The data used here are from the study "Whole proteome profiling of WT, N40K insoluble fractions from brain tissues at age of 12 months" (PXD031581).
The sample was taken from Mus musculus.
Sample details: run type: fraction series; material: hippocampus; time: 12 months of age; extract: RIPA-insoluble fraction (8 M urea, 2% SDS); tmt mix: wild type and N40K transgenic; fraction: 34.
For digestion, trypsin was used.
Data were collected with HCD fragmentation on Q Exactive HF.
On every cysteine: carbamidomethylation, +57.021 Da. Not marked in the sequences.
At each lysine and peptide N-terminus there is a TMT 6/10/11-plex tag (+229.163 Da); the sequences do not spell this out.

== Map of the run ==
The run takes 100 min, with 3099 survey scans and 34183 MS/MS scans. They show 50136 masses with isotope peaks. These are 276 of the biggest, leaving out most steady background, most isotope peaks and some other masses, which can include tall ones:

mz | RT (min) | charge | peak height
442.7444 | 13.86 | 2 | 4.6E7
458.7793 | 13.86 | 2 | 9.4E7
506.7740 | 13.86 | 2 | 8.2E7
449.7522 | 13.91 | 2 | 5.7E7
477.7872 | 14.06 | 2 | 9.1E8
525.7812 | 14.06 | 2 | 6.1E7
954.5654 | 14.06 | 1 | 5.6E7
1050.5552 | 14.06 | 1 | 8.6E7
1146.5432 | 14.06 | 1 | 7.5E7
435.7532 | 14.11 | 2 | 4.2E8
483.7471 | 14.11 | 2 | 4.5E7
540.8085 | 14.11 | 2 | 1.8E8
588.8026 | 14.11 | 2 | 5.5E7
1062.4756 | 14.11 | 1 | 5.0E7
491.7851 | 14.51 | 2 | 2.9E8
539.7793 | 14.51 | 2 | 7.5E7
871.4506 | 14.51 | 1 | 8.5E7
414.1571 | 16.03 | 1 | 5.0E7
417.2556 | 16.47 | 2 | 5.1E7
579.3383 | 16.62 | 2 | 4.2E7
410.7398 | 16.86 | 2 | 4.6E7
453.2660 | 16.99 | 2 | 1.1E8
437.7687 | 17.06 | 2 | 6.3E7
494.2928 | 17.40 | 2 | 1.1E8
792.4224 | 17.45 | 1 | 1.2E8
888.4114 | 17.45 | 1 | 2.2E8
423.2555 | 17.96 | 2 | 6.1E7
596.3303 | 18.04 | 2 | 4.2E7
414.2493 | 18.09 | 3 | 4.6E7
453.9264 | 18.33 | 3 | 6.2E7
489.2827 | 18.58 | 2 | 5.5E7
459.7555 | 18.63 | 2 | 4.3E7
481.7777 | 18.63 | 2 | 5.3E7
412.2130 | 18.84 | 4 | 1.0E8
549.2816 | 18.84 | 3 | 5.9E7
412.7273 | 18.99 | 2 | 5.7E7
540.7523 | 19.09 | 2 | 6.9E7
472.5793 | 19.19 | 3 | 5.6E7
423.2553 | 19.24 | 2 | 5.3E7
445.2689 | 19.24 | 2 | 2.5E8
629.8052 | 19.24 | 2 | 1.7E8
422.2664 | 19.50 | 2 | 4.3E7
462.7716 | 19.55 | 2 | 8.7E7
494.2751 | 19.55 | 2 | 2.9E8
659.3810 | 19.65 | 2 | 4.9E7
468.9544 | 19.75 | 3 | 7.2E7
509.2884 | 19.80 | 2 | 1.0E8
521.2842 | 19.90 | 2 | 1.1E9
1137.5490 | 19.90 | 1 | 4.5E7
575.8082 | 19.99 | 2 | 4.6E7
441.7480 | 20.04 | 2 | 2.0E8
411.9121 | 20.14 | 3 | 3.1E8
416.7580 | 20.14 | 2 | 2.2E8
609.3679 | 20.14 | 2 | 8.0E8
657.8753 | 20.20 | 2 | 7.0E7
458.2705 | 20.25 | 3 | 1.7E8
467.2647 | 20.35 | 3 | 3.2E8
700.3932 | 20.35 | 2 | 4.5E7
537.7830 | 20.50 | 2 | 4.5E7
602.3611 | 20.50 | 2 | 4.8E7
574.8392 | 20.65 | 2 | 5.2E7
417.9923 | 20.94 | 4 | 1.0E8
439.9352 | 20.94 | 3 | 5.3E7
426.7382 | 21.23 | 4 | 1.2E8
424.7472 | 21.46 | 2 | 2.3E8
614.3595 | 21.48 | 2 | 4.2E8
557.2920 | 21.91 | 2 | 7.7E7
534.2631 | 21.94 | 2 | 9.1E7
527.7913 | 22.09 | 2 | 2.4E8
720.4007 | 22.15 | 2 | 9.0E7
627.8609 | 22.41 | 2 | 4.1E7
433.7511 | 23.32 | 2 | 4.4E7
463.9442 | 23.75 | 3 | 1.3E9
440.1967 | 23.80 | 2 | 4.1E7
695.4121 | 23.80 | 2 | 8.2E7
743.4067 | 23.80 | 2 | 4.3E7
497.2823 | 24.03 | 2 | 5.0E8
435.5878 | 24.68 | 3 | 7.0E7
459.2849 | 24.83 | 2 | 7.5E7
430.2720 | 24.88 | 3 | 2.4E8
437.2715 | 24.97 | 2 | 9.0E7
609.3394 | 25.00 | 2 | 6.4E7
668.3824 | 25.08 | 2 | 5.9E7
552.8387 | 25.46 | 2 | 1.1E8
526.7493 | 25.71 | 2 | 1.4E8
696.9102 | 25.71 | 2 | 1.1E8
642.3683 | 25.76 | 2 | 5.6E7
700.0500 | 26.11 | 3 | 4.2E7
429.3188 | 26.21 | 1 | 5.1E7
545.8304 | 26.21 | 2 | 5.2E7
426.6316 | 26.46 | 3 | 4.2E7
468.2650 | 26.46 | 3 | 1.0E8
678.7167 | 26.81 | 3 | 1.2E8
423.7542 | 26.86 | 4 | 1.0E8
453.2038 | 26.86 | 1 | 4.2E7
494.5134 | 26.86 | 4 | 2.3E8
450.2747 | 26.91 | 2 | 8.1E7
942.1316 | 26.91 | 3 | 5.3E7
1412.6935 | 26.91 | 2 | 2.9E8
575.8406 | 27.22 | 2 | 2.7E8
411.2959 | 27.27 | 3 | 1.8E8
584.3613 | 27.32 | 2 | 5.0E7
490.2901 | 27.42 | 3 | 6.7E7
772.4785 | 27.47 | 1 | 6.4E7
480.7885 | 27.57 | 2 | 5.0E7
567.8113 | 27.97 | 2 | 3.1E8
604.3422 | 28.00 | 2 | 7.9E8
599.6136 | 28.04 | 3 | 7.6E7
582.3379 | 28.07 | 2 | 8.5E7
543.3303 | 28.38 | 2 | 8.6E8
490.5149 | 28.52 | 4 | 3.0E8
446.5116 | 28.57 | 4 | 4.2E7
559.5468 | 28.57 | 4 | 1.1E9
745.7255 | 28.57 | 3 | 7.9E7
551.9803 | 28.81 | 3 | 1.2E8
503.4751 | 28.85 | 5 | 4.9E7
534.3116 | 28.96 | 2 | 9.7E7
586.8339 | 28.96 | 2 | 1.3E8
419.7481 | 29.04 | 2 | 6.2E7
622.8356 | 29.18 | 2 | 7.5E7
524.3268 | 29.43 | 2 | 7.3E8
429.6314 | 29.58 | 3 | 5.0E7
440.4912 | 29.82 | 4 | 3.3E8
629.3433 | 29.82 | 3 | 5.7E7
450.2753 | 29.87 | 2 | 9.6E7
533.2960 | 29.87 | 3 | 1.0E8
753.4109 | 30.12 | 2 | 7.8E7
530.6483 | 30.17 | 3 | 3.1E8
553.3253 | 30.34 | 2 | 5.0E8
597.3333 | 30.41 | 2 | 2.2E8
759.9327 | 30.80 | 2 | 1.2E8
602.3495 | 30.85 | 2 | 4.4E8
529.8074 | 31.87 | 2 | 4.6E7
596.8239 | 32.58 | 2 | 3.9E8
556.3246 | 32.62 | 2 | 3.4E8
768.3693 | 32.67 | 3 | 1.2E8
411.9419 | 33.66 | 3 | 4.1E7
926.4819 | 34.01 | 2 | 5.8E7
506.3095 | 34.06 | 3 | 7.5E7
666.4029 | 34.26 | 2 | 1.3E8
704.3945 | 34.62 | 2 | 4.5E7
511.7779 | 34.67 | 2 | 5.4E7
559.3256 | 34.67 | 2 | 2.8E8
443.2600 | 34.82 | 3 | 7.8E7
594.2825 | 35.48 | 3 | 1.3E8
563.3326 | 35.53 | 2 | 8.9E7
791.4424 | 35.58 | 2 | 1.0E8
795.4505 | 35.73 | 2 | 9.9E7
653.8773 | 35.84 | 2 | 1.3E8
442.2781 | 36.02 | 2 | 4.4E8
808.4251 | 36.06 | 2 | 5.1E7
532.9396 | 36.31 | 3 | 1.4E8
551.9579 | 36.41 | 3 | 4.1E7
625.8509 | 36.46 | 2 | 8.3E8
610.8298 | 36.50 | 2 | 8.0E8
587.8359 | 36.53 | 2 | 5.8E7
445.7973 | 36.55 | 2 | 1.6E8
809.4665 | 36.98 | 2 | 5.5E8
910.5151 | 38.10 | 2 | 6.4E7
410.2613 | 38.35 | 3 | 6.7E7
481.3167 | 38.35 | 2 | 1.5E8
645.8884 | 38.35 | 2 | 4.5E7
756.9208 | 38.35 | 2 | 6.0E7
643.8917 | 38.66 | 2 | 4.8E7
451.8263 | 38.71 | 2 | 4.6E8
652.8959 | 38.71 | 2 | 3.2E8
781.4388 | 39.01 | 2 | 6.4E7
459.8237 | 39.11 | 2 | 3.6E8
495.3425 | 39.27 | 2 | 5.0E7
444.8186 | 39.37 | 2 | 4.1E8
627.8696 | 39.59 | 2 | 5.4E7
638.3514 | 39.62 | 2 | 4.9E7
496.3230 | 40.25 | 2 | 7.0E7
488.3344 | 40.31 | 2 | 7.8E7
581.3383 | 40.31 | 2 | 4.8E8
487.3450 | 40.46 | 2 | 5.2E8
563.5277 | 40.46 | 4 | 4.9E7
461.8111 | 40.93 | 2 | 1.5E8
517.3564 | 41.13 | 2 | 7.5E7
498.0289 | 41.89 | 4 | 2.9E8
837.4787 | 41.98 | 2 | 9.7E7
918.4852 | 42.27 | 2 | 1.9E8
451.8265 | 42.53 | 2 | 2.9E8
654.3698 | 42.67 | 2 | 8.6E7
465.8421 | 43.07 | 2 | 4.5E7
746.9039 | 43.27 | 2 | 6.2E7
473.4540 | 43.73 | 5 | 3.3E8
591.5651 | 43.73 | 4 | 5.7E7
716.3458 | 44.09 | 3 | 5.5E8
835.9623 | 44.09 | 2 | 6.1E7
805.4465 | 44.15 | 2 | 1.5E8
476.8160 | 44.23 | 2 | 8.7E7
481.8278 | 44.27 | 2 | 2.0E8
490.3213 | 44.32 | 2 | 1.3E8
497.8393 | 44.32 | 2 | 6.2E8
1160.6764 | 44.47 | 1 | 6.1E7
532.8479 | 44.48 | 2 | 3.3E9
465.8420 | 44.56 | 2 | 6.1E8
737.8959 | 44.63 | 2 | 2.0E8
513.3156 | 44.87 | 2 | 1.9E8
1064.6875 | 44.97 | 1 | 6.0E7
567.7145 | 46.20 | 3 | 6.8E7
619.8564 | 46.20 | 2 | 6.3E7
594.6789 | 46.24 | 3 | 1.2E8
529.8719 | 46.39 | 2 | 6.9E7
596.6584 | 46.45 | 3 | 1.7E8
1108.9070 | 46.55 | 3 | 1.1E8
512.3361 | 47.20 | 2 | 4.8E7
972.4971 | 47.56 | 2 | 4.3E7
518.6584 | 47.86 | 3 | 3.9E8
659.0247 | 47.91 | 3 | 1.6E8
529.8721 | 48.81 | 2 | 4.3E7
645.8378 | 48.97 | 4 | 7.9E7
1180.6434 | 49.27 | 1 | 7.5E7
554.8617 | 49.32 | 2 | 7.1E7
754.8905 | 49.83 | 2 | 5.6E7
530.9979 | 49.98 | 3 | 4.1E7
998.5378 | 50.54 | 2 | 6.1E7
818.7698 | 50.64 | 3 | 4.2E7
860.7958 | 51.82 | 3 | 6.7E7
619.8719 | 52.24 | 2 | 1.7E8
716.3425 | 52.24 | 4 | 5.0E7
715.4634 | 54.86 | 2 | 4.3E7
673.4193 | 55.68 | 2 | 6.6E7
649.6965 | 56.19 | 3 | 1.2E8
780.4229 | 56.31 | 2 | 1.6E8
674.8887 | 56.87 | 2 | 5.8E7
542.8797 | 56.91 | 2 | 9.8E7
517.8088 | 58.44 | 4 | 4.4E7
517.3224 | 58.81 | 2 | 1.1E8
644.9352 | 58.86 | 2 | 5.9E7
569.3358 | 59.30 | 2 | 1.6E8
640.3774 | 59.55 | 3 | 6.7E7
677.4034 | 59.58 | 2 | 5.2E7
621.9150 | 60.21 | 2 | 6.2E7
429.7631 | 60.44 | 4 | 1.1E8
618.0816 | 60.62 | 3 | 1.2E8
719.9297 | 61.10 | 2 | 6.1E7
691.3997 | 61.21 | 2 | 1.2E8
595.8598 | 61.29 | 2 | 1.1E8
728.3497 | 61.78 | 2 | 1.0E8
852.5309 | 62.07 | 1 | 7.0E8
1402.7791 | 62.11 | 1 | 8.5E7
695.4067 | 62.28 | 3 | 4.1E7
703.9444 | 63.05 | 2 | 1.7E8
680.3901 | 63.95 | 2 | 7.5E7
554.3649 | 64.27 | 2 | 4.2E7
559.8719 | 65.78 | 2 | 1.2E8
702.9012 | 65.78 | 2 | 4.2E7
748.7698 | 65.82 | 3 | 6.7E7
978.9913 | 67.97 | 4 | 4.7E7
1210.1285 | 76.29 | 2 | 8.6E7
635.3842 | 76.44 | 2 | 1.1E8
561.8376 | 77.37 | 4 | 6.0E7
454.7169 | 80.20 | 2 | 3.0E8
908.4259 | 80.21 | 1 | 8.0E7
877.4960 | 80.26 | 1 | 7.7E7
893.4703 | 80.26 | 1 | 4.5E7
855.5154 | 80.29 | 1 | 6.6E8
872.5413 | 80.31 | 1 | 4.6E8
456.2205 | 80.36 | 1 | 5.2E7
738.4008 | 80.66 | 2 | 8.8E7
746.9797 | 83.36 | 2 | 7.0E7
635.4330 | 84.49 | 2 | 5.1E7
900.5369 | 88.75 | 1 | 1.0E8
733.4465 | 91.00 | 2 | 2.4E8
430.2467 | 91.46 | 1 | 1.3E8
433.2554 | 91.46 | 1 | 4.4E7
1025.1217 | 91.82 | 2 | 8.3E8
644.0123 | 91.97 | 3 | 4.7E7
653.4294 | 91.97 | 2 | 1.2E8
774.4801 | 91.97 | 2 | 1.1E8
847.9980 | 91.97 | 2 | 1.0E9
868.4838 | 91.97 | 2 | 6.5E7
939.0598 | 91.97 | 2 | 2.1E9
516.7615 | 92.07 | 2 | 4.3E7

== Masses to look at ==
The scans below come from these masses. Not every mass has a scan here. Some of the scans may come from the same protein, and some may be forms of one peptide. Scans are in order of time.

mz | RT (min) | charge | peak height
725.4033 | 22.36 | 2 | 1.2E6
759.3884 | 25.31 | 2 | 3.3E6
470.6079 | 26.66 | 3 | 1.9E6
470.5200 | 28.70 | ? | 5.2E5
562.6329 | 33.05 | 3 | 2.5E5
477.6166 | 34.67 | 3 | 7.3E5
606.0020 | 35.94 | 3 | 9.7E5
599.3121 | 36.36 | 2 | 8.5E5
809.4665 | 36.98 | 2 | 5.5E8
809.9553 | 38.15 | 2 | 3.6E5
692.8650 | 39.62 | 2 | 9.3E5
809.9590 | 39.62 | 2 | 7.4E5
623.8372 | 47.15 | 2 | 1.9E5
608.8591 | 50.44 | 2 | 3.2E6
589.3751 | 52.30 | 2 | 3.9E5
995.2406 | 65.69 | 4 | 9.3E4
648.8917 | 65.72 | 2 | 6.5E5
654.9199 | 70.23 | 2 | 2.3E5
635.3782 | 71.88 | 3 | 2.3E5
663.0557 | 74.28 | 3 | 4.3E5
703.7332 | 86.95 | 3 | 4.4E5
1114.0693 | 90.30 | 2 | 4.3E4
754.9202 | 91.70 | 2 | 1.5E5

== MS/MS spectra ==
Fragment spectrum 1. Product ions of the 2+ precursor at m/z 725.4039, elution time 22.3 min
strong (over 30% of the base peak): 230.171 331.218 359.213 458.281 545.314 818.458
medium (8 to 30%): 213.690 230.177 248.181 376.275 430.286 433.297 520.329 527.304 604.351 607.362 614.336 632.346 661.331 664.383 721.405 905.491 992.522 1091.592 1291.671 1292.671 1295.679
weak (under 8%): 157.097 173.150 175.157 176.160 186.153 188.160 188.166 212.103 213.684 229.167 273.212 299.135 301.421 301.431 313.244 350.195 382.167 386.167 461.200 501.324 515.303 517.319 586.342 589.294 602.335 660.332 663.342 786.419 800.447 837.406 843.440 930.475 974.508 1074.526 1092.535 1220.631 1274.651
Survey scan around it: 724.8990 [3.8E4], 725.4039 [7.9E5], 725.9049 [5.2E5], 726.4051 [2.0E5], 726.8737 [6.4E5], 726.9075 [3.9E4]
Matched peaks:
- 230.171: tag ion
- 359.213: b1
- 818.458: y7
- 545.314: b3
- 331.218: a1
- 458.281: b2
- 632.346: b4
- 604.351: a4
- 992.522: y9
- 430.286: a2
- 433.297: y2
- 520.329: y3
- 905.491: y8
- 376.275: y1
- 664.383: y5
- 614.336: b4-18
- 721.405: y6
- 607.362: y4
- 527.304: b3-18
- 1091.592: y10
- 517.319: a3
- 930.475: b8
- 843.440: b7
- 800.447: y7-18
- 974.508: y9-18
- 786.419: b6
- 212.103: int(PGG)
- 299.135: int(SPGG)
- 1074.526: b10
- 386.167: int(PGGSS)
Sequences that fit:
* EVSSPGGSSGK - 99%
From: 5'-AMP-activated protein kinase subunit gamma-2 (Prkag2, Q91WG5)

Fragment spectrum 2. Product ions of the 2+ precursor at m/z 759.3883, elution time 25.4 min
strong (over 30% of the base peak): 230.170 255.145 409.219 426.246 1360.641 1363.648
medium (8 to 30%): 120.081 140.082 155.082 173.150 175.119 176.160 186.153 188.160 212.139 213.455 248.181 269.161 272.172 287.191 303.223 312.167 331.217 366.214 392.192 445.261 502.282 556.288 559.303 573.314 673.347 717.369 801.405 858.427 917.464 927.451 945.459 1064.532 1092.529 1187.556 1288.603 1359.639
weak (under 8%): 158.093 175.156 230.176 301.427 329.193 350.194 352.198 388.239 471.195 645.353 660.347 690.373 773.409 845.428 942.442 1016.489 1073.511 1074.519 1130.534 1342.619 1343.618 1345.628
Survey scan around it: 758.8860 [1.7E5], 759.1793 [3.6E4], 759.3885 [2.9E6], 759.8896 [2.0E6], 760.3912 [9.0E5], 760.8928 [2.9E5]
Matched peaks:
- 230.170: tag ion
- 409.219: y4-17
- 426.246: y4
- 255.145: y2-17
- 945.459: b9
- 312.167: y3-17
- 120.081: imm F
- 1187.556: y13
- 303.223: a1
- 331.217: b1
- 858.427: b8
- 673.347: b6
- 917.464: a9
- 1064.532: a10
- 502.282: b4
- 175.119: y1
- 559.303: b5
- 801.405: b7
- 272.172: y2
- 155.082: int(PG)
- 445.261: b3
- 573.314: y5
- 556.288: y5-17
- 927.451: b9-18
- 1092.529: b10
- 717.369: y7
- 388.239: b2
- 158.093: y1-17
- 1130.534: y12
- 660.347: y6
- 773.409: a7
- 845.428: y8
- 645.353: a6
- 1074.519: b10-18
- 1073.511: y11
- 942.442: y9-17
- 329.193: y3
- 1016.489: y10
Sequences that fit:
* TGGGGNQGSFPGPR - 99%
From: Leucine zipper putative tumor suppressor 3 (Lzts3, A2AHG0)

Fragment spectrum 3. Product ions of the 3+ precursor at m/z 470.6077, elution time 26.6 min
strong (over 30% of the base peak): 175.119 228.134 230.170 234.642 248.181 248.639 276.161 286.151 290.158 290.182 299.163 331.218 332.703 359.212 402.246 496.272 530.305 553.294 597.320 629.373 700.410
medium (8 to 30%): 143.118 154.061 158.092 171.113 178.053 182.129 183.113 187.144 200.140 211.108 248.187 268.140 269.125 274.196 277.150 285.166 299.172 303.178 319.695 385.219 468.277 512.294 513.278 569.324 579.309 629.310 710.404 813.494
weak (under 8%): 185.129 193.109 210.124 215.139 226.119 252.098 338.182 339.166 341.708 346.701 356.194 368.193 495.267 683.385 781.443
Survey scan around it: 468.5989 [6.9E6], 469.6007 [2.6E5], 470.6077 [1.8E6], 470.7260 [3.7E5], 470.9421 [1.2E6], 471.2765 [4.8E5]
Matched peaks:
- 359.212: b1
- 496.272: b2
- 700.410: y6
- 175.119: y1
- 290.158: b3-18(2+)
- 530.305: y4
- 629.373: y5
- 228.134: int(VQ)
- 248.639: b2(2+)
- 230.170: tag ion
- 402.246: y3
- 286.151: y2-17
- 299.163: b3(2+)
- 597.320: b3
- 331.218: a1
- 468.277: a2
- 579.309: b3-18
- 187.144: int(TL-28)
- 513.278: y4-17
- 143.118: int(AV-28)
- 299.172: int(AVQ)
- 303.178: y2
- 813.494: y7
- 158.092: y1-17
- 385.219: y3-17
- 285.166: y2-18
- 569.324: a3
- 512.294: y4-18
- 200.140: int(VQ-28)
- 171.113: int(AV)
- 710.404: b4
- 346.701: b4-18(2+)
- 683.385: y6-17
- 215.139: int(TL)
- 185.129: int(LA)
- 356.194: int(QVQ)
- 781.443: b5
Sequences that fit:
* EHTLAVQVQR - 99%
From: Cilia- and flagella-associated protein 45 (Cfap45, Q9D9U9)

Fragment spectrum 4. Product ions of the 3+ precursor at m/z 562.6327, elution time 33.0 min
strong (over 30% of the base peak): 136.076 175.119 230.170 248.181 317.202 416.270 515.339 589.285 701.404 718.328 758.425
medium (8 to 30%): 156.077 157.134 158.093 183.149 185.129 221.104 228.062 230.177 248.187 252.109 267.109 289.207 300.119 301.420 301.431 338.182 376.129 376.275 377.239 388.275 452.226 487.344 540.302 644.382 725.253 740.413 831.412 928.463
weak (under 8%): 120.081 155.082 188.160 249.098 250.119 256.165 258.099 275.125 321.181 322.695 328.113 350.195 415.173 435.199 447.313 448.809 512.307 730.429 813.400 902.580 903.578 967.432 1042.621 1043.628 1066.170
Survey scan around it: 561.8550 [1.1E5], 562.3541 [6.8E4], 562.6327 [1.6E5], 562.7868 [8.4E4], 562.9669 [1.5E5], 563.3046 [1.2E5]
Matched peaks:
- 416.270: b2
- 230.170: tag ion
- 758.425: b6
- 515.339: b3
- 136.076: imm Y
- 175.119: y1
- 317.202: b1
- 589.285: y4
- 718.328: y5
- 701.404: b5
- 831.412: y6
- 452.226: y3
- 644.382: b4
- 388.275: a2
- 252.109: int(HN)
- 338.182: y2
- 158.093: y1-17
- 928.463: y7
- 487.344: a3
- 740.413: b6-18
- 267.109: int(EH)
- 289.207: a1
- 155.082: int(GP)
- 435.199: y3-17
- 415.173: int(HNY)
- 730.429: a6
- 249.098: int(EH-18)
- 813.400: y6-18
Sequences that fit:
* SVVEGGPLEHNYR - 99%
From: Carbonic anhydrase 5B, mitochondrial (Ca5b, Q9QZA0)

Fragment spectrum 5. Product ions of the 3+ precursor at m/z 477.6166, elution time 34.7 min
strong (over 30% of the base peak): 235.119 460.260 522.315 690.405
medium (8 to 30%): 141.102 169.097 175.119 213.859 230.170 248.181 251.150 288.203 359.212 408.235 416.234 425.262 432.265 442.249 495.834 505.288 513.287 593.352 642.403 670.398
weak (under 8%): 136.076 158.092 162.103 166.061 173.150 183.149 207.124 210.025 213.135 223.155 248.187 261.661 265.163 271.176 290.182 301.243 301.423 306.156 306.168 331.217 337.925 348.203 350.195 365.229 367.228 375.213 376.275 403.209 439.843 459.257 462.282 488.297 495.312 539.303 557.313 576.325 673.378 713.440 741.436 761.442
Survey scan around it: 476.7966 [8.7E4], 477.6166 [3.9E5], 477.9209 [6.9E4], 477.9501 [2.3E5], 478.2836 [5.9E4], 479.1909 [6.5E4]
Matched peaks:
- 460.260: b2
- 522.315: y4
- 235.119: int(PH)
- 690.405: y6
- 670.398: b4
- 359.212: b1
- 175.119: y1
- 141.102: int(AP-28)
- 230.170: tag ion
- 642.403: a4
- 442.249: b2-18
- 505.288: y4-17
- 432.265: a2
- 593.352: y5
- 408.235: y3-17
- 169.097: int(AP)
- 425.262: y3
- 288.203: y2
- 251.150: int(HL)
- 741.436: b5
- 761.442: y7
- 207.124: int(PH-28)
- 261.661: y4(2+)
- 331.217: a1
- 403.209: int(PAPH)
- 539.303: b3-18
- 223.155: int(HL-28)
- 557.313: b3
- 306.156: int(APH)
- 348.203: int(PHL)
- 158.092: y1-17
- 713.440: a5
- 213.135: y3(2+)
- 576.325: y5-17
- 271.176: y2-17
- 673.378: y6-17
Sequences that fit:
* ETPIAPAPHLR - 99%
From: E3 ubiquitin-protein ligase Midline-1 (Mid1, O70583)

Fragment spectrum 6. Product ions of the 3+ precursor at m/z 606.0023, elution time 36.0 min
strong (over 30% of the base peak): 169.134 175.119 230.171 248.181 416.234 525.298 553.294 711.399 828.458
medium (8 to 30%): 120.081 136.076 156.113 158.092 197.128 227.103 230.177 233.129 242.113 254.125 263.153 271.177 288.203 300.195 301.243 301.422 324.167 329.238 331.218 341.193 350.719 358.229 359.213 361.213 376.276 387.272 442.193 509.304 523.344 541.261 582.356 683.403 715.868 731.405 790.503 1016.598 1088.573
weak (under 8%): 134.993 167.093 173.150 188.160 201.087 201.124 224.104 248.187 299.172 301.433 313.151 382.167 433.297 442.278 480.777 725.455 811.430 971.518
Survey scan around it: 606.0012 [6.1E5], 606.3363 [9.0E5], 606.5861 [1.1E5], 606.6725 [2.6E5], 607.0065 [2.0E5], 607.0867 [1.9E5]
Matched peaks:
- 230.171: tag ion
- 175.119: y1
- 711.399: b5-17
- 828.458: y8
- 582.356: b4-17
- 1088.573: y10
- 387.272: y3
- 442.193: int(PGSAE)
- 731.405: y7
- 136.076: imm Y
- 715.868: y13(2+)
- 158.092: y1-17
- 242.113: int(PGS)
- 271.177: y2-17
- 329.238: b1
- 288.203: y2
- 541.261: int(PGSAEV)
- 301.243: a1
- 300.195: b4(2+)
- 313.151: int(PGSA)
- 224.104: int(PGS-18)
- 811.430: y8-17
- 971.518: b7-17
Sequences that fit:
* VGGREPYPGSAEVIR - 99%
From: Neurexin-1 (Nrxn1, Q9CS84)

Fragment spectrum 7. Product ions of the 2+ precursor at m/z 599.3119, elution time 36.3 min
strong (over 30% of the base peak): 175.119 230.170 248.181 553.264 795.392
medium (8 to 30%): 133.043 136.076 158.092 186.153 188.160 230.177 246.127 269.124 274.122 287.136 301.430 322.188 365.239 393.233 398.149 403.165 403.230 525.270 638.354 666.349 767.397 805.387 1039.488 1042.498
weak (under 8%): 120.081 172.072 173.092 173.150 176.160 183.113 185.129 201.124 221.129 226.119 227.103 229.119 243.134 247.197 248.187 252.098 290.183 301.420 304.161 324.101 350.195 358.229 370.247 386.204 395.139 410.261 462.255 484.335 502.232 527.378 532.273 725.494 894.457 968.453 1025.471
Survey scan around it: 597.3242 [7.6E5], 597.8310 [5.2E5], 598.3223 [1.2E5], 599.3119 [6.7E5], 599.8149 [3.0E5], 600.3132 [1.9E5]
Matched peaks:
- 175.119: y1
- 230.170: tag ion
- 795.392: b4
- 553.264: b2
- 666.349: b3
- 403.165: int(CIE)
- 403.230: y3
- 246.127: int(CI-28)
- 136.076: imm Y
- 158.092: y1-17
- 638.354: a3
- 393.233: b1
- 767.397: a4
- 287.136: y2-17
- 133.043: imm C(cam)
- 525.270: a2
- 274.122: int(CI)
- 805.387: y6
- 365.239: a1
- 201.124: int(EV-28)
- 229.119: int(EV)
- 532.273: y4
- 386.204: y3-17
- 502.232: int(CIEV)
- 304.161: y2
- 243.134: int(IE)
- 894.457: b5
Sequences that fit:
* YCIEVER - 99%
From: Cilia- and flagella-associated protein 45 (Cfap45, Q9D9U9)

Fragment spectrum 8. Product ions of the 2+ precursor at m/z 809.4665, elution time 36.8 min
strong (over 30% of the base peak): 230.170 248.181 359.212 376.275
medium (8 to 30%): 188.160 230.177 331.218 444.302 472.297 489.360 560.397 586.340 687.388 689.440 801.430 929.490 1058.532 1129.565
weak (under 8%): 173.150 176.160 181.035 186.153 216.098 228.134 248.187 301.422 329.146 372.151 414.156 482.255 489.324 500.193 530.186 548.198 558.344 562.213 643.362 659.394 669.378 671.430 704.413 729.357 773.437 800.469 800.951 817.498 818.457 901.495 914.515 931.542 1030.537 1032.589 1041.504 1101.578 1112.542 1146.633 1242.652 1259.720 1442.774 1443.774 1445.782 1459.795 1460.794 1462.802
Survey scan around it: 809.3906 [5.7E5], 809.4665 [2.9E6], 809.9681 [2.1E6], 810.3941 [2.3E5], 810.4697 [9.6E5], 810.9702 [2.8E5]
Matched peaks:
- 230.170: tag ion
- 359.212: b1
- 376.275: y1
- 331.218: a1
- 560.397: y3
- 586.340: b3
- 472.297: b2
- 489.360: y2
- 1058.532: b7
- 444.302: a2
- 801.430: b5
- 929.490: b6
- 687.388: b4
- 689.440: y4
- 1129.565: b8
- 659.394: a4
- 817.498: y5
- 931.542: y6
- 1146.633: y8
- 558.344: a3
- 1032.589: y7
- 800.951: precursor-17(2+)
- 1030.537: a7
- 901.495: a6
- 1041.504: b7-17
- 1242.652: b9
- 216.098: int(NT)
- 773.437: a5
- 1259.720: y9
- 372.151: int(NQE)
- 671.430: y4-18
- 669.378: b4-18
- 1101.578: a8
- 914.515: y6-17
- 1112.542: b8-17
- 329.146: int(QEA)
- 228.134: int(IN)
Sequences that fit:
* EINTNQEALK - 99%
From: V-type proton ATPase 116 kDa subunit a 1 (Atp6v0a1, Q9Z1G4)

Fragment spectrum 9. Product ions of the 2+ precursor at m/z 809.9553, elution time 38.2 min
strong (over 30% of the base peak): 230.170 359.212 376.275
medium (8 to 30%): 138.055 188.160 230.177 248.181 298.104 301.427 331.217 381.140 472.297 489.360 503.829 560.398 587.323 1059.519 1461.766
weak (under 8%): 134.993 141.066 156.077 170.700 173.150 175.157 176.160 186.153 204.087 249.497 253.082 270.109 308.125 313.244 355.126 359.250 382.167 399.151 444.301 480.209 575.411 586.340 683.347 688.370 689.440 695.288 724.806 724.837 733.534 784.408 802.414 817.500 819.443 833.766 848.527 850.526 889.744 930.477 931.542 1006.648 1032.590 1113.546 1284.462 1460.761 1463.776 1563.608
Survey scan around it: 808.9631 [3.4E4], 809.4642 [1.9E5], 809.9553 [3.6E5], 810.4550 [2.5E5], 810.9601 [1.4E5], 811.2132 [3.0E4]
Against scan 8, this peptide measures about 0.98 Da heavier. Recurring here: that scan's b2, y1, y2, y3, y4, y5, y6 and y7. Shifted by that mass: scan 8's b3 to 587.323, b4 to 688.370, b5 to 802.414, b6 to 930.477, b7 to 1059.519.
Matched peaks:
- 230.170: tag ion
- 376.275: y1
- 359.212: b1
- 331.217: a1
- 587.323: b3
- 489.360: y2
- 560.398: y3
- 472.297: b2
- 1059.519: b7
- 689.440: y4
- 930.477: b6
- 1032.590: y7
- 931.542: y6
- 817.500: y5
- 802.414: b5
- 444.301: a2
- 784.408: b5-18
- 359.250: y1-17
- 688.370: b4
Sequences that fit:
* EIN[Deamidated]TNQEALK - 99%
From: V-type proton ATPase 116 kDa subunit a 1 (Atp6v0a1, Q9Z1G4)

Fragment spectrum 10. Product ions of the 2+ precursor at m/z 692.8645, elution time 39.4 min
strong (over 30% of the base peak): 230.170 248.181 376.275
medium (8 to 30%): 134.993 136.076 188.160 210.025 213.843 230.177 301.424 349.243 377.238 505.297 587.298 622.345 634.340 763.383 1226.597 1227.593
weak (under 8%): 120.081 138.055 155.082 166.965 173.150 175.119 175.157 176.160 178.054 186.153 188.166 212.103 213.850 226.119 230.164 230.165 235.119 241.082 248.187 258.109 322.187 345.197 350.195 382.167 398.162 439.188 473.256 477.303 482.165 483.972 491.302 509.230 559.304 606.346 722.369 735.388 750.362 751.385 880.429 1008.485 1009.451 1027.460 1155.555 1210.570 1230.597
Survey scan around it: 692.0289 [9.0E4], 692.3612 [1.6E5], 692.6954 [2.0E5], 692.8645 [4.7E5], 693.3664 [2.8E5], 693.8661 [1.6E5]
Matched peaks:
- 230.170: tag ion
- 376.275: y1
- 377.238: b1
- 763.383: b4
- 505.297: b2
- 634.340: b3
- 349.243: a1
- 622.345: y3
- 606.346: a3
- 1009.451: b6
- 751.385: y4
- 735.388: a4
- 477.303: a2
- 491.302: y2
- 120.081: imm F
- 1008.485: y6
- 880.429: y5
Sequences that fit:
* FQEEMDK - 99%
From: Nucleolar GTP-binding protein 2 (Gnl2, Q99LH1)

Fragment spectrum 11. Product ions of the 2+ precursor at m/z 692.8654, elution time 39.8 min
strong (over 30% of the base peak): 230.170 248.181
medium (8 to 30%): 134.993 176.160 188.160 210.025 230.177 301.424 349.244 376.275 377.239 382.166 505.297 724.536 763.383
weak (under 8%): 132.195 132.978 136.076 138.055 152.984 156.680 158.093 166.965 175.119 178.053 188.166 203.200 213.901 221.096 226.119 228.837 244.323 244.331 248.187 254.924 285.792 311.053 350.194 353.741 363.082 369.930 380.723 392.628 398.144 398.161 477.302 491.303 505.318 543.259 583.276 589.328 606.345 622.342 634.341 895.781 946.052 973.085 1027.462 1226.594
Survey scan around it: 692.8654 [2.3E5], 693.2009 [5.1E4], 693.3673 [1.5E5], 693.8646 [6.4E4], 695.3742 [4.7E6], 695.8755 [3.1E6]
Same precursor as scan 10 and at about the same time. The peaks in common include scan 10's b1, b2, b3, b4, y1, y2 and y3.
Matched peaks:
- 230.170: tag ion
- 376.275: y1
- 377.239: b1
- 349.244: a1
- 763.383: b4
- 505.297: b2
- 606.345: a3
- 634.341: b3
- 477.302: a2
- 491.303: y2
- 622.342: y3
Sequences that fit:
* FQEEMDK - 98%
From: Nucleolar GTP-binding protein 2 (Gnl2, Q99LH1)

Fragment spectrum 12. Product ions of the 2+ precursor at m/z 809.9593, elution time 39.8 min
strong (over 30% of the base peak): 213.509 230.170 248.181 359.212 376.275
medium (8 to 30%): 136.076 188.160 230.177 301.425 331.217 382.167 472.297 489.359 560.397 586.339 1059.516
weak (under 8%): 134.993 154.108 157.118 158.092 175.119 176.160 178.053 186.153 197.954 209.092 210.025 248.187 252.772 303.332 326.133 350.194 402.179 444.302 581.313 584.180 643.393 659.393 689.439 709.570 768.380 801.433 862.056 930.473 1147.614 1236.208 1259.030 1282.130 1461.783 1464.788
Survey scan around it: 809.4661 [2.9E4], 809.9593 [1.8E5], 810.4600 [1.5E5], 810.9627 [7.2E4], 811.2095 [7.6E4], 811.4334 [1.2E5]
The same precursor as scan 9, but 2 min later. A modification may sit on another residue here, which would move the fragments between the two sites. Recurring here: scan 9's b1, b2, b6, b7, y1, y2, y3 and y4.
Matched peaks:
- 230.170: tag ion
- 359.212: b1
- 376.275: y1
- 331.217: a1
- 586.339: b3
- 489.359: y2
- 560.397: y3
- 472.297: b2
- 1059.516: b7
- 689.439: y4
- 444.302: a2
- 801.433: b5
- 1147.614: y8
- 930.473: b6
Sequences that fit:
* EINTNQ[Deamidated]EALK - 98%
From: V-type proton ATPase 116 kDa subunit a 1 (Atp6v0a1, Q9Z1G4)

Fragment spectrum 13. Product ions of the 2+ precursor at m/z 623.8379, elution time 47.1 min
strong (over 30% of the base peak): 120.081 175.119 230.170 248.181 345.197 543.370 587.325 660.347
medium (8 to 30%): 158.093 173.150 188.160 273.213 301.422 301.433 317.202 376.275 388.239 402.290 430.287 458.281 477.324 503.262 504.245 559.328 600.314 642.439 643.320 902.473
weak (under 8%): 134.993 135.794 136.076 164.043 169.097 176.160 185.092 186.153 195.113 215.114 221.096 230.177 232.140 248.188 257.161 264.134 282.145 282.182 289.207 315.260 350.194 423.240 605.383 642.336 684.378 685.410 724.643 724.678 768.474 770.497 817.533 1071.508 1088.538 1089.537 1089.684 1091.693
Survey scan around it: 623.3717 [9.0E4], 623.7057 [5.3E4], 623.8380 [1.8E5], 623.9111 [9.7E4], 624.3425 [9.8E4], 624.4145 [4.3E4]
Matched peaks:
- 230.170: tag ion
- 660.347: y6
- 345.197: b1
- 587.325: b3
- 120.081: imm F
- 175.119: y1
- 430.287: a2
- 317.202: a1
- 458.281: b2
- 158.093: y1-17
- 643.320: y6-17
- 902.473: y8
- 559.328: a3
- 282.145: int(PPS)
- 215.114: y2-17
- 264.134: int(PPS-18)
- 684.378: b4
- 185.092: int(PS)
- 232.140: y2
- 195.113: int(PP)
- 642.336: y6-18
Sequences that fit:
* DLEPPSFGR - 99%
From: TSC22 domain family protein 4 (Tsc22d4, Q9EQN3)

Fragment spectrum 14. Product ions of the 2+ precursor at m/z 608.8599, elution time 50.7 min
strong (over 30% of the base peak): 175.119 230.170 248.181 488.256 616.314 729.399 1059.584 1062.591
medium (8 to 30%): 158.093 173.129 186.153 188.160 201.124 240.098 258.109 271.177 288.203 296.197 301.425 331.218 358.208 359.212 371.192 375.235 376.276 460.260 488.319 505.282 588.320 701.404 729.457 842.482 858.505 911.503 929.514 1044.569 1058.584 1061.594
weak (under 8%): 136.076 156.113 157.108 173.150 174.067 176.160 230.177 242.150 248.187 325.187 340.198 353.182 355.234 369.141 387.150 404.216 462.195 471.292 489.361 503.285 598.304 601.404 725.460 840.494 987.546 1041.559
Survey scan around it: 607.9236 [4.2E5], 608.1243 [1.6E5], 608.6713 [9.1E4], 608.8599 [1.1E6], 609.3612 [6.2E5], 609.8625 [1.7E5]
Matched peaks:
- 616.314: b3
- 175.119: y1
- 729.399: b4
- 230.170: tag ion
- 488.256: b2
- 842.482: b5
- 158.093: y1-17
- 359.212: b1
- 173.129: int(LS-28)
- 701.404: a4
- 858.505: y7
- 331.218: a1
- 588.320: a3
- 729.457: y6
- 488.319: y4
- 911.503: b6-18
- 929.514: b6
- 460.260: a2
- 201.124: int(LS)
- 258.109: int(EQ)
- 271.177: y2-17
- 371.192: int(EQL)
- 375.235: y3
- 288.203: y2
- 358.208: y3-17
- 240.098: int(EQ-18)
- 353.182: int(EQL-18)
- 471.292: y4-17
- 242.150: int(QL)
- 601.404: y5
- 157.108: y1-18
- 840.494: y7-18
- 598.304: b3-18
- 355.234: int(QLL)
Sequences that fit:
* EEQLLSLR - 99%
From: Leucine zipper putative tumor suppressor 3 (Lzts3, A2AHG0)

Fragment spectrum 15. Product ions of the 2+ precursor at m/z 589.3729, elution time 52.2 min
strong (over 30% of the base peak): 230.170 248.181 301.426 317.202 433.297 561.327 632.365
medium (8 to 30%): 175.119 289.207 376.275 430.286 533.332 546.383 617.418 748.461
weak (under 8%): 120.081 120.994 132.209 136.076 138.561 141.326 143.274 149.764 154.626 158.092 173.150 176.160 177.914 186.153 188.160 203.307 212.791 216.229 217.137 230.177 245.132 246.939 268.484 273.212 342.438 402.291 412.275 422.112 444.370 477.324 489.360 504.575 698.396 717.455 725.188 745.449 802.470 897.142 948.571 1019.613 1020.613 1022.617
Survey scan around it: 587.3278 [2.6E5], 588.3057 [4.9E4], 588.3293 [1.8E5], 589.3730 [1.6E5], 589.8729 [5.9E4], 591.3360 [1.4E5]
Matched peaks:
- 230.170: tag ion
- 561.327: b3
- 632.365: b4
- 433.297: y2
- 317.202: b1
- 430.286: b2
- 546.383: y3
- 376.275: y1
- 617.418: y4
- 289.207: a1
- 533.332: a3
- 748.461: y5
- 402.291: a2
- 745.449: b5
- 802.470: b6
- 717.455: a5
- 412.275: b2-18
- 245.132: int(LM)
- 217.137: int(LM-28)
Sequences that fit:
* SLMAIGK - 99%
From: Phosphatidylinositol 4-kinase beta (Pi4kb, Q8BKC8)

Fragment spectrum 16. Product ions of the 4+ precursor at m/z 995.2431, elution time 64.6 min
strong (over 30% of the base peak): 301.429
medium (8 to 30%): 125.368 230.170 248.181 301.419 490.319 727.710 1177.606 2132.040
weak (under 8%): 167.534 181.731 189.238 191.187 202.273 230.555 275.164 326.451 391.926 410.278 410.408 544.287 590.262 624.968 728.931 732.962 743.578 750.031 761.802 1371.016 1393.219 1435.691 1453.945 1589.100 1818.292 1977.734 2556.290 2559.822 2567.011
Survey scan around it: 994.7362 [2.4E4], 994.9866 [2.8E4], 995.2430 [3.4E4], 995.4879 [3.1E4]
Matched peaks: nothing assigned
Sequences that fit: none found

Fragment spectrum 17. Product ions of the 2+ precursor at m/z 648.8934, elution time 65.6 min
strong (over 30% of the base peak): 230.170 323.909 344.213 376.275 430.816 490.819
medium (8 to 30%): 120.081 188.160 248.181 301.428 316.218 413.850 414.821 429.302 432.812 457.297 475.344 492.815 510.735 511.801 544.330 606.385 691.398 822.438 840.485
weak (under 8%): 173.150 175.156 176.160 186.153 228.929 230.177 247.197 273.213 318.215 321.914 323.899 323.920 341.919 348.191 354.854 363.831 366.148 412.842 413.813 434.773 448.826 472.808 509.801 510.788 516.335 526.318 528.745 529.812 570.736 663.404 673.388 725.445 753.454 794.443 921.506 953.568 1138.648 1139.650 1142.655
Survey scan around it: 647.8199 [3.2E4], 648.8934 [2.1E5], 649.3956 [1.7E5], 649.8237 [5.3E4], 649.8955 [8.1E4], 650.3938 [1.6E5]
Matched peaks:
- 230.170: tag ion
- 344.213: b1
- 376.275: y1
- 475.344: y2
- 429.302: a2
- 457.297: b2
- 544.330: b3
- 691.398: b4
- 316.218: a1
- 822.438: b5
- 606.385: y3
- 840.485: y5
- 120.081: imm F
- 753.454: y4
- 663.404: a4
- 673.388: b4-18
- 794.443: a5
- 526.318: b3-18
- 366.148: int(SFM)
- 921.506: b6
- 516.335: a3
- 953.568: y6
- 348.191: int(ISF)
Sequences that fit:
* NISFMVK - 99%
From: Disintegrin and metalloproteinase domain-containing protein 10 (Adam10, O35598)

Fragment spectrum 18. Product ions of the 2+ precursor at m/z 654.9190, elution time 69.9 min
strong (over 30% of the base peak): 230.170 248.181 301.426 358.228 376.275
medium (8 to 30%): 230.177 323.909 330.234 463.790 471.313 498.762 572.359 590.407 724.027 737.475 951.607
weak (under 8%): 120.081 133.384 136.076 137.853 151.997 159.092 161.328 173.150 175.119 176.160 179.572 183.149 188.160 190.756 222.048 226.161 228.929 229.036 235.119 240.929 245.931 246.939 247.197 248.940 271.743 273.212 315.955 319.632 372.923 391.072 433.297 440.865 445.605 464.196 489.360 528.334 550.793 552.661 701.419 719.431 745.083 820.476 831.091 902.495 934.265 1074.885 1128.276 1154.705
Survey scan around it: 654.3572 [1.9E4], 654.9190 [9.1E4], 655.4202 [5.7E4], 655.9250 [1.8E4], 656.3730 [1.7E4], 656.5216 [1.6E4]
Matched peaks:
- 230.170: tag ion
- 376.275: y1
- 358.228: b1
- 330.234: a1
- 471.313: b2
- 590.407: y3
- 572.359: b3
- 737.475: y4
- 951.607: y6
- 489.360: y2
- 120.081: imm F
- 820.476: b5
- 719.431: b4
- 701.419: b4-18
Sequences that fit:
* QLTFTLK - 99%
From: Nucleolar protein 10 (Nol10, Q5RJG1)

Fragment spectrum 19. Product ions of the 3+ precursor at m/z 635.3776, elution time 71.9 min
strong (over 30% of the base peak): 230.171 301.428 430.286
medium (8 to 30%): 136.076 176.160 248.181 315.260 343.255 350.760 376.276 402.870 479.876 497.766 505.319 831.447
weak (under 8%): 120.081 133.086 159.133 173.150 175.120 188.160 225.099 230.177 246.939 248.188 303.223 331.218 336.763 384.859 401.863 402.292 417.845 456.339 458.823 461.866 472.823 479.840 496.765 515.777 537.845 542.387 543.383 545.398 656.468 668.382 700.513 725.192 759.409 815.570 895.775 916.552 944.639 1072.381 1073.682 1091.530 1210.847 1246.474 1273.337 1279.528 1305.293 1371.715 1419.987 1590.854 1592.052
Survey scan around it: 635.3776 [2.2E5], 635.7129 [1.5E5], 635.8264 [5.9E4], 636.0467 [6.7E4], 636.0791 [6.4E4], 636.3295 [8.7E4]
Matched peaks:
- 230.171: tag ion
- 376.276: y1
- 343.255: b1
- 315.260: a1
- 136.076: imm Y
- 831.447: y4
- 505.319: y2
- 350.760: b2(2+)
- 668.382: y3
- 944.639: b4
- 1091.530: y6
- 700.513: b2
- 472.823: b4(2+)
- 1073.682: b5
Sequences that fit:
* LKIMEYYEK - 99%
From: V-type proton ATPase subunit E 1 (Atp6v1e1, P50518)

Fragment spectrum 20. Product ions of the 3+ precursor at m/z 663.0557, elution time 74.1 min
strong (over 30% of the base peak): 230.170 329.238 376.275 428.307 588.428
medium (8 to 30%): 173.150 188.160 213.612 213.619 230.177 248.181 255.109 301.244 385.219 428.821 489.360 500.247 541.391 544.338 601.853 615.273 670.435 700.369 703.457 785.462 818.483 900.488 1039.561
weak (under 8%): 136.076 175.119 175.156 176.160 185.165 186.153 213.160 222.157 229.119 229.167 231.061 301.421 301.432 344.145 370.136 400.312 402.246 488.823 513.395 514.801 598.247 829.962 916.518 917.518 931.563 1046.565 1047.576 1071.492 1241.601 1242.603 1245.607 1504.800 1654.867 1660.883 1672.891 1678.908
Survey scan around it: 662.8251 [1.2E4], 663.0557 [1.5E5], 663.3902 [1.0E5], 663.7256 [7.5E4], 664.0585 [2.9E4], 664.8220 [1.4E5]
Matched peaks:
- 230.170: tag ion
- 428.307: b2
- 376.275: y1
- 329.238: b1
- 588.428: y3
- 301.244: a1
- 785.462: b5
- 489.360: y2
- 541.391: b3
- 500.247: int(DDRI)
- 670.435: b4
- 703.457: y4
- 601.853: y8(2+)
- 818.483: y5
- 900.488: b6
- 700.369: b10(2+)
- 385.219: int(DRI)
- 544.338: y7(2+)
- 1039.561: b7-17
- 400.312: a2
- 931.563: y6
- 513.395: a3
- 344.145: int(IDD)
- 229.119: int(ID)
- 185.165: int(VI-28)
- 829.962: y12(2+)
- 231.061: int(DD)
- 213.160: int(VI)
Sequences that fit:
* VVIEDDRIDDVLK - 99%
From: Calcium/calmodulin-dependent protein kinase II inhibitor 1 (Camk2n1, Q6QWF9) (or a close relative)

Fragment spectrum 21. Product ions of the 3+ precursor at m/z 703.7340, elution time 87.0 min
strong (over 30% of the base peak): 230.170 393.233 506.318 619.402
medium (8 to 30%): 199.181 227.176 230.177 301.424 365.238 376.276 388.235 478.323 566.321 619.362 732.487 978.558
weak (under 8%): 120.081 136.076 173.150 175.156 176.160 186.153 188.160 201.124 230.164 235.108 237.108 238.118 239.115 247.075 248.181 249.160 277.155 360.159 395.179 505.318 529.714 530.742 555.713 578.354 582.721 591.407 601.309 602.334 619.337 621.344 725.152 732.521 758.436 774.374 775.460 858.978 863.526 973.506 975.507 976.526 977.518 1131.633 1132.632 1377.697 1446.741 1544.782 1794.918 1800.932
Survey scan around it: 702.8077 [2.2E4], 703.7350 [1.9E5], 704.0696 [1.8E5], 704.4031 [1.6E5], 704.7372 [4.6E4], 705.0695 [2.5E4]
Matched peaks:
- 230.170: tag ion
- 506.318: b2
- 619.402: b3
- 393.233: b1
- 732.487: b4
- 978.558: b6
- 376.276: y1
- 365.238: a1
- 566.321: y7(2+)
- 388.235: y4(2+)
- 478.323: a2
- 227.176: int(LL)
- 619.362: y3
- 199.181: int(LL-28)
- 360.159: int(LMD)
- 505.318: y2
- 136.076: imm Y
- 758.436: y4-17
- 602.334: y3-17
- 591.407: a3
- 775.460: y4
- 247.075: int(MD)
- 863.526: b5
- 1132.632: y7 isotope
- 858.978: y12(2+)
- 1377.697: y9
- 1131.633: y7
Sequences that fit:
* YLLLMDLQDRNEK - 99%
From: NADP-dependent malic enzyme (Me1, P06801)

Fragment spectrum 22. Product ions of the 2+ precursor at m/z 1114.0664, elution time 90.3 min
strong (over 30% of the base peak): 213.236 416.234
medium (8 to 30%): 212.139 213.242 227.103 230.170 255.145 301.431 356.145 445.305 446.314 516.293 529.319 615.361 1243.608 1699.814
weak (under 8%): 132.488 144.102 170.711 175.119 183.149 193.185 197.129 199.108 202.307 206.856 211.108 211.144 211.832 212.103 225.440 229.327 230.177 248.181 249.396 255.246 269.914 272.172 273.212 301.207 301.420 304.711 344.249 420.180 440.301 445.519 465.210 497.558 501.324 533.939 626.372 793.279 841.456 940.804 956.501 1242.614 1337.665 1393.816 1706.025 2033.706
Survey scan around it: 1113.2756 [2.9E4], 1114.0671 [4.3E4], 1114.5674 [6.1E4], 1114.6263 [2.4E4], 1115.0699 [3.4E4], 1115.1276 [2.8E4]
Matched peaks:
- 416.234: b2
- 230.170: tag ion
- 255.145: y2-17
- 529.319: b3
- 516.293: y4
- 615.361: y5
- 501.324: a3
- 841.456: y7
- 273.212: a1
- 175.119: y1
- 301.207: b1
- 626.372: b4
- 272.172: y2
- 1242.614: y11
Sequences that fit:
* AN[Deamidated]IPIMDTGENPEVPFPR - 99%
From: V-type proton ATPase 116 kDa subunit a 1 (Atp6v0a1, Q9Z1G4)

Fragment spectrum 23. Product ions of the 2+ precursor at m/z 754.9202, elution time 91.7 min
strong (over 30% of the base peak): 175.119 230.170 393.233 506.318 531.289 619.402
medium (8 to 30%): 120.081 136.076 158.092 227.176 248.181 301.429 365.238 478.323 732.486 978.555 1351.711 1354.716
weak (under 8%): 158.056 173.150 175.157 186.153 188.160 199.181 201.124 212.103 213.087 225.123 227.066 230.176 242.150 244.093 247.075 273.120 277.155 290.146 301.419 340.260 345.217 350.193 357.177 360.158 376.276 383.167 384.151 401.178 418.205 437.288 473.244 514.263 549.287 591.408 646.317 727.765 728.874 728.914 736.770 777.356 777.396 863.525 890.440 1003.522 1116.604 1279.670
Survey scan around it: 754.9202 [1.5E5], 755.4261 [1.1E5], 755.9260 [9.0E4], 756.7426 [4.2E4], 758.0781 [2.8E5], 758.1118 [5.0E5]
Relative to scan 21, this peptide measures about 600.35 Da lighter. Shared peaks include scan 21's b1, b2, b3, b4, b5 and b6. Moved by the same mass: scan 21's y7 to 531.289 (y4 here), y9 to 777.356 (y6 here).
Matched peaks:
- 230.170: tag ion
- 175.119: y1
- 531.289: y4
- 393.233: b1
- 506.318: b2
- 619.402: b3
- 365.238: a1
- 978.555: b6
- 732.486: b4
- 158.092: y1-17
- 227.176: int(LL)
- 136.076: imm Y
- 478.323: a2
- 360.158: int(LMD)
- 401.178: y3-17
- 273.120: y2-17
- 242.150: int(LQ)
- 1116.604: y9
- 473.244: int(LLMD)
- 890.440: y7
- 777.356: y6
- 1003.522: y8
- 244.093: int(QD)
- 199.181: int(LL-28)
- 290.146: y2
- 247.075: int(MD)
- 591.408: a3
- 646.317: y5
- 357.177: int(DLQ)
- 340.260: int(LLL)
- 514.263: y4-17
- 863.525: b5
- 418.205: y3
Sequences that fit:
* YLLLMDLQDR - 99%
From: NADP-dependent malic enzyme (Me1, P06801)

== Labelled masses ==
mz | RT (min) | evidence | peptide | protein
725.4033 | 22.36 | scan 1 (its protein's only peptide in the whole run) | EVSSPGGSSGK | Prkag2 (rests on one peptide)
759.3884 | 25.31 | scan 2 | TGGGGNQGSFPGPR | Lzts3
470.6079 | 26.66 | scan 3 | EHTLAVQVQR | Cfap45
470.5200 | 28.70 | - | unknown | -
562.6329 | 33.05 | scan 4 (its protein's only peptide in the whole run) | SVVEGGPLEHNYR | Ca5b (rests on one peptide)
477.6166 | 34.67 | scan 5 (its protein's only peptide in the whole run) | ETPIAPAPHLR | Mid1 (rests on one peptide)
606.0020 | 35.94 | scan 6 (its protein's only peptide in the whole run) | VGGREPYPGSAEVIR | Nrxn1 (rests on one peptide)
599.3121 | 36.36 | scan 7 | YCIEVER | Cfap45
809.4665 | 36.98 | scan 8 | EINTNQEALK | Atp6v0a1
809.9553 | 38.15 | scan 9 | EIN[Deamidated]TNQEALK | Atp6v0a1
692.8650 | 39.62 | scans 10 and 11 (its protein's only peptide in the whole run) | FQEEMDK | Gnl2 (rests on one peptide)
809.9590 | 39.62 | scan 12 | EINTNQ[Deamidated]EALK | Atp6v0a1
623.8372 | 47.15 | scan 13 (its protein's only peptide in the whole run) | DLEPPSFGR | Tsc22d4 (rests on one peptide)
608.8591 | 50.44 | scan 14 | EEQLLSLR | Lzts3
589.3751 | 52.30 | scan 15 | SLMAIGK | Pi4kb
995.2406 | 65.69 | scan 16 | unknown | -
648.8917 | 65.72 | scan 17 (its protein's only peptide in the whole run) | NISFMVK | Adam10 (rests on one peptide)
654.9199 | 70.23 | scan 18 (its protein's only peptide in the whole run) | QLTFTLK | Nol10 (rests on one peptide)
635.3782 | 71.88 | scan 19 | LKIMEYYEK | Atp6v1e1
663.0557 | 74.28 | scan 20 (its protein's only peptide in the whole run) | VVIEDDRIDDVLK | Camk2n1 (or a close relative) (rests on one peptide)
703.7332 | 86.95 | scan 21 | YLLLMDLQDRNEK | Me1
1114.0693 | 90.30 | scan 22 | AN[Deamidated]IPIMDTGENPEVPFPR | Atp6v0a1
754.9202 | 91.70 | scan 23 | YLLLMDLQDR | Me1

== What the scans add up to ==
- Scans 2 and 14: 2 peptides of Leucine zipper putative tumor suppressor 3 (Lzts3, A2AHG0). These scans cover residues 89-102 and 515-522 of its 700 residues.
- Scans 3 and 7: 2 peptides of Cilia- and flagella-associated protein 45 (Cfap45, Q9D9U9). These scans cover residues 432-441 and 534-540 of its 551 residues.
- Scans 8, 9, 12 and 22: 2 peptides of V-type proton ATPase 116 kDa subunit a 1 (Atp6v0a1, Q9Z1G4). These scans cover residues 75-92 and 110-119 of its 839 residues.
- Scans 21 and 23: 2 peptides of NADP-dependent malic enzyme (Me1, P06801). These scans cover residues 72-84 of its 572 residues.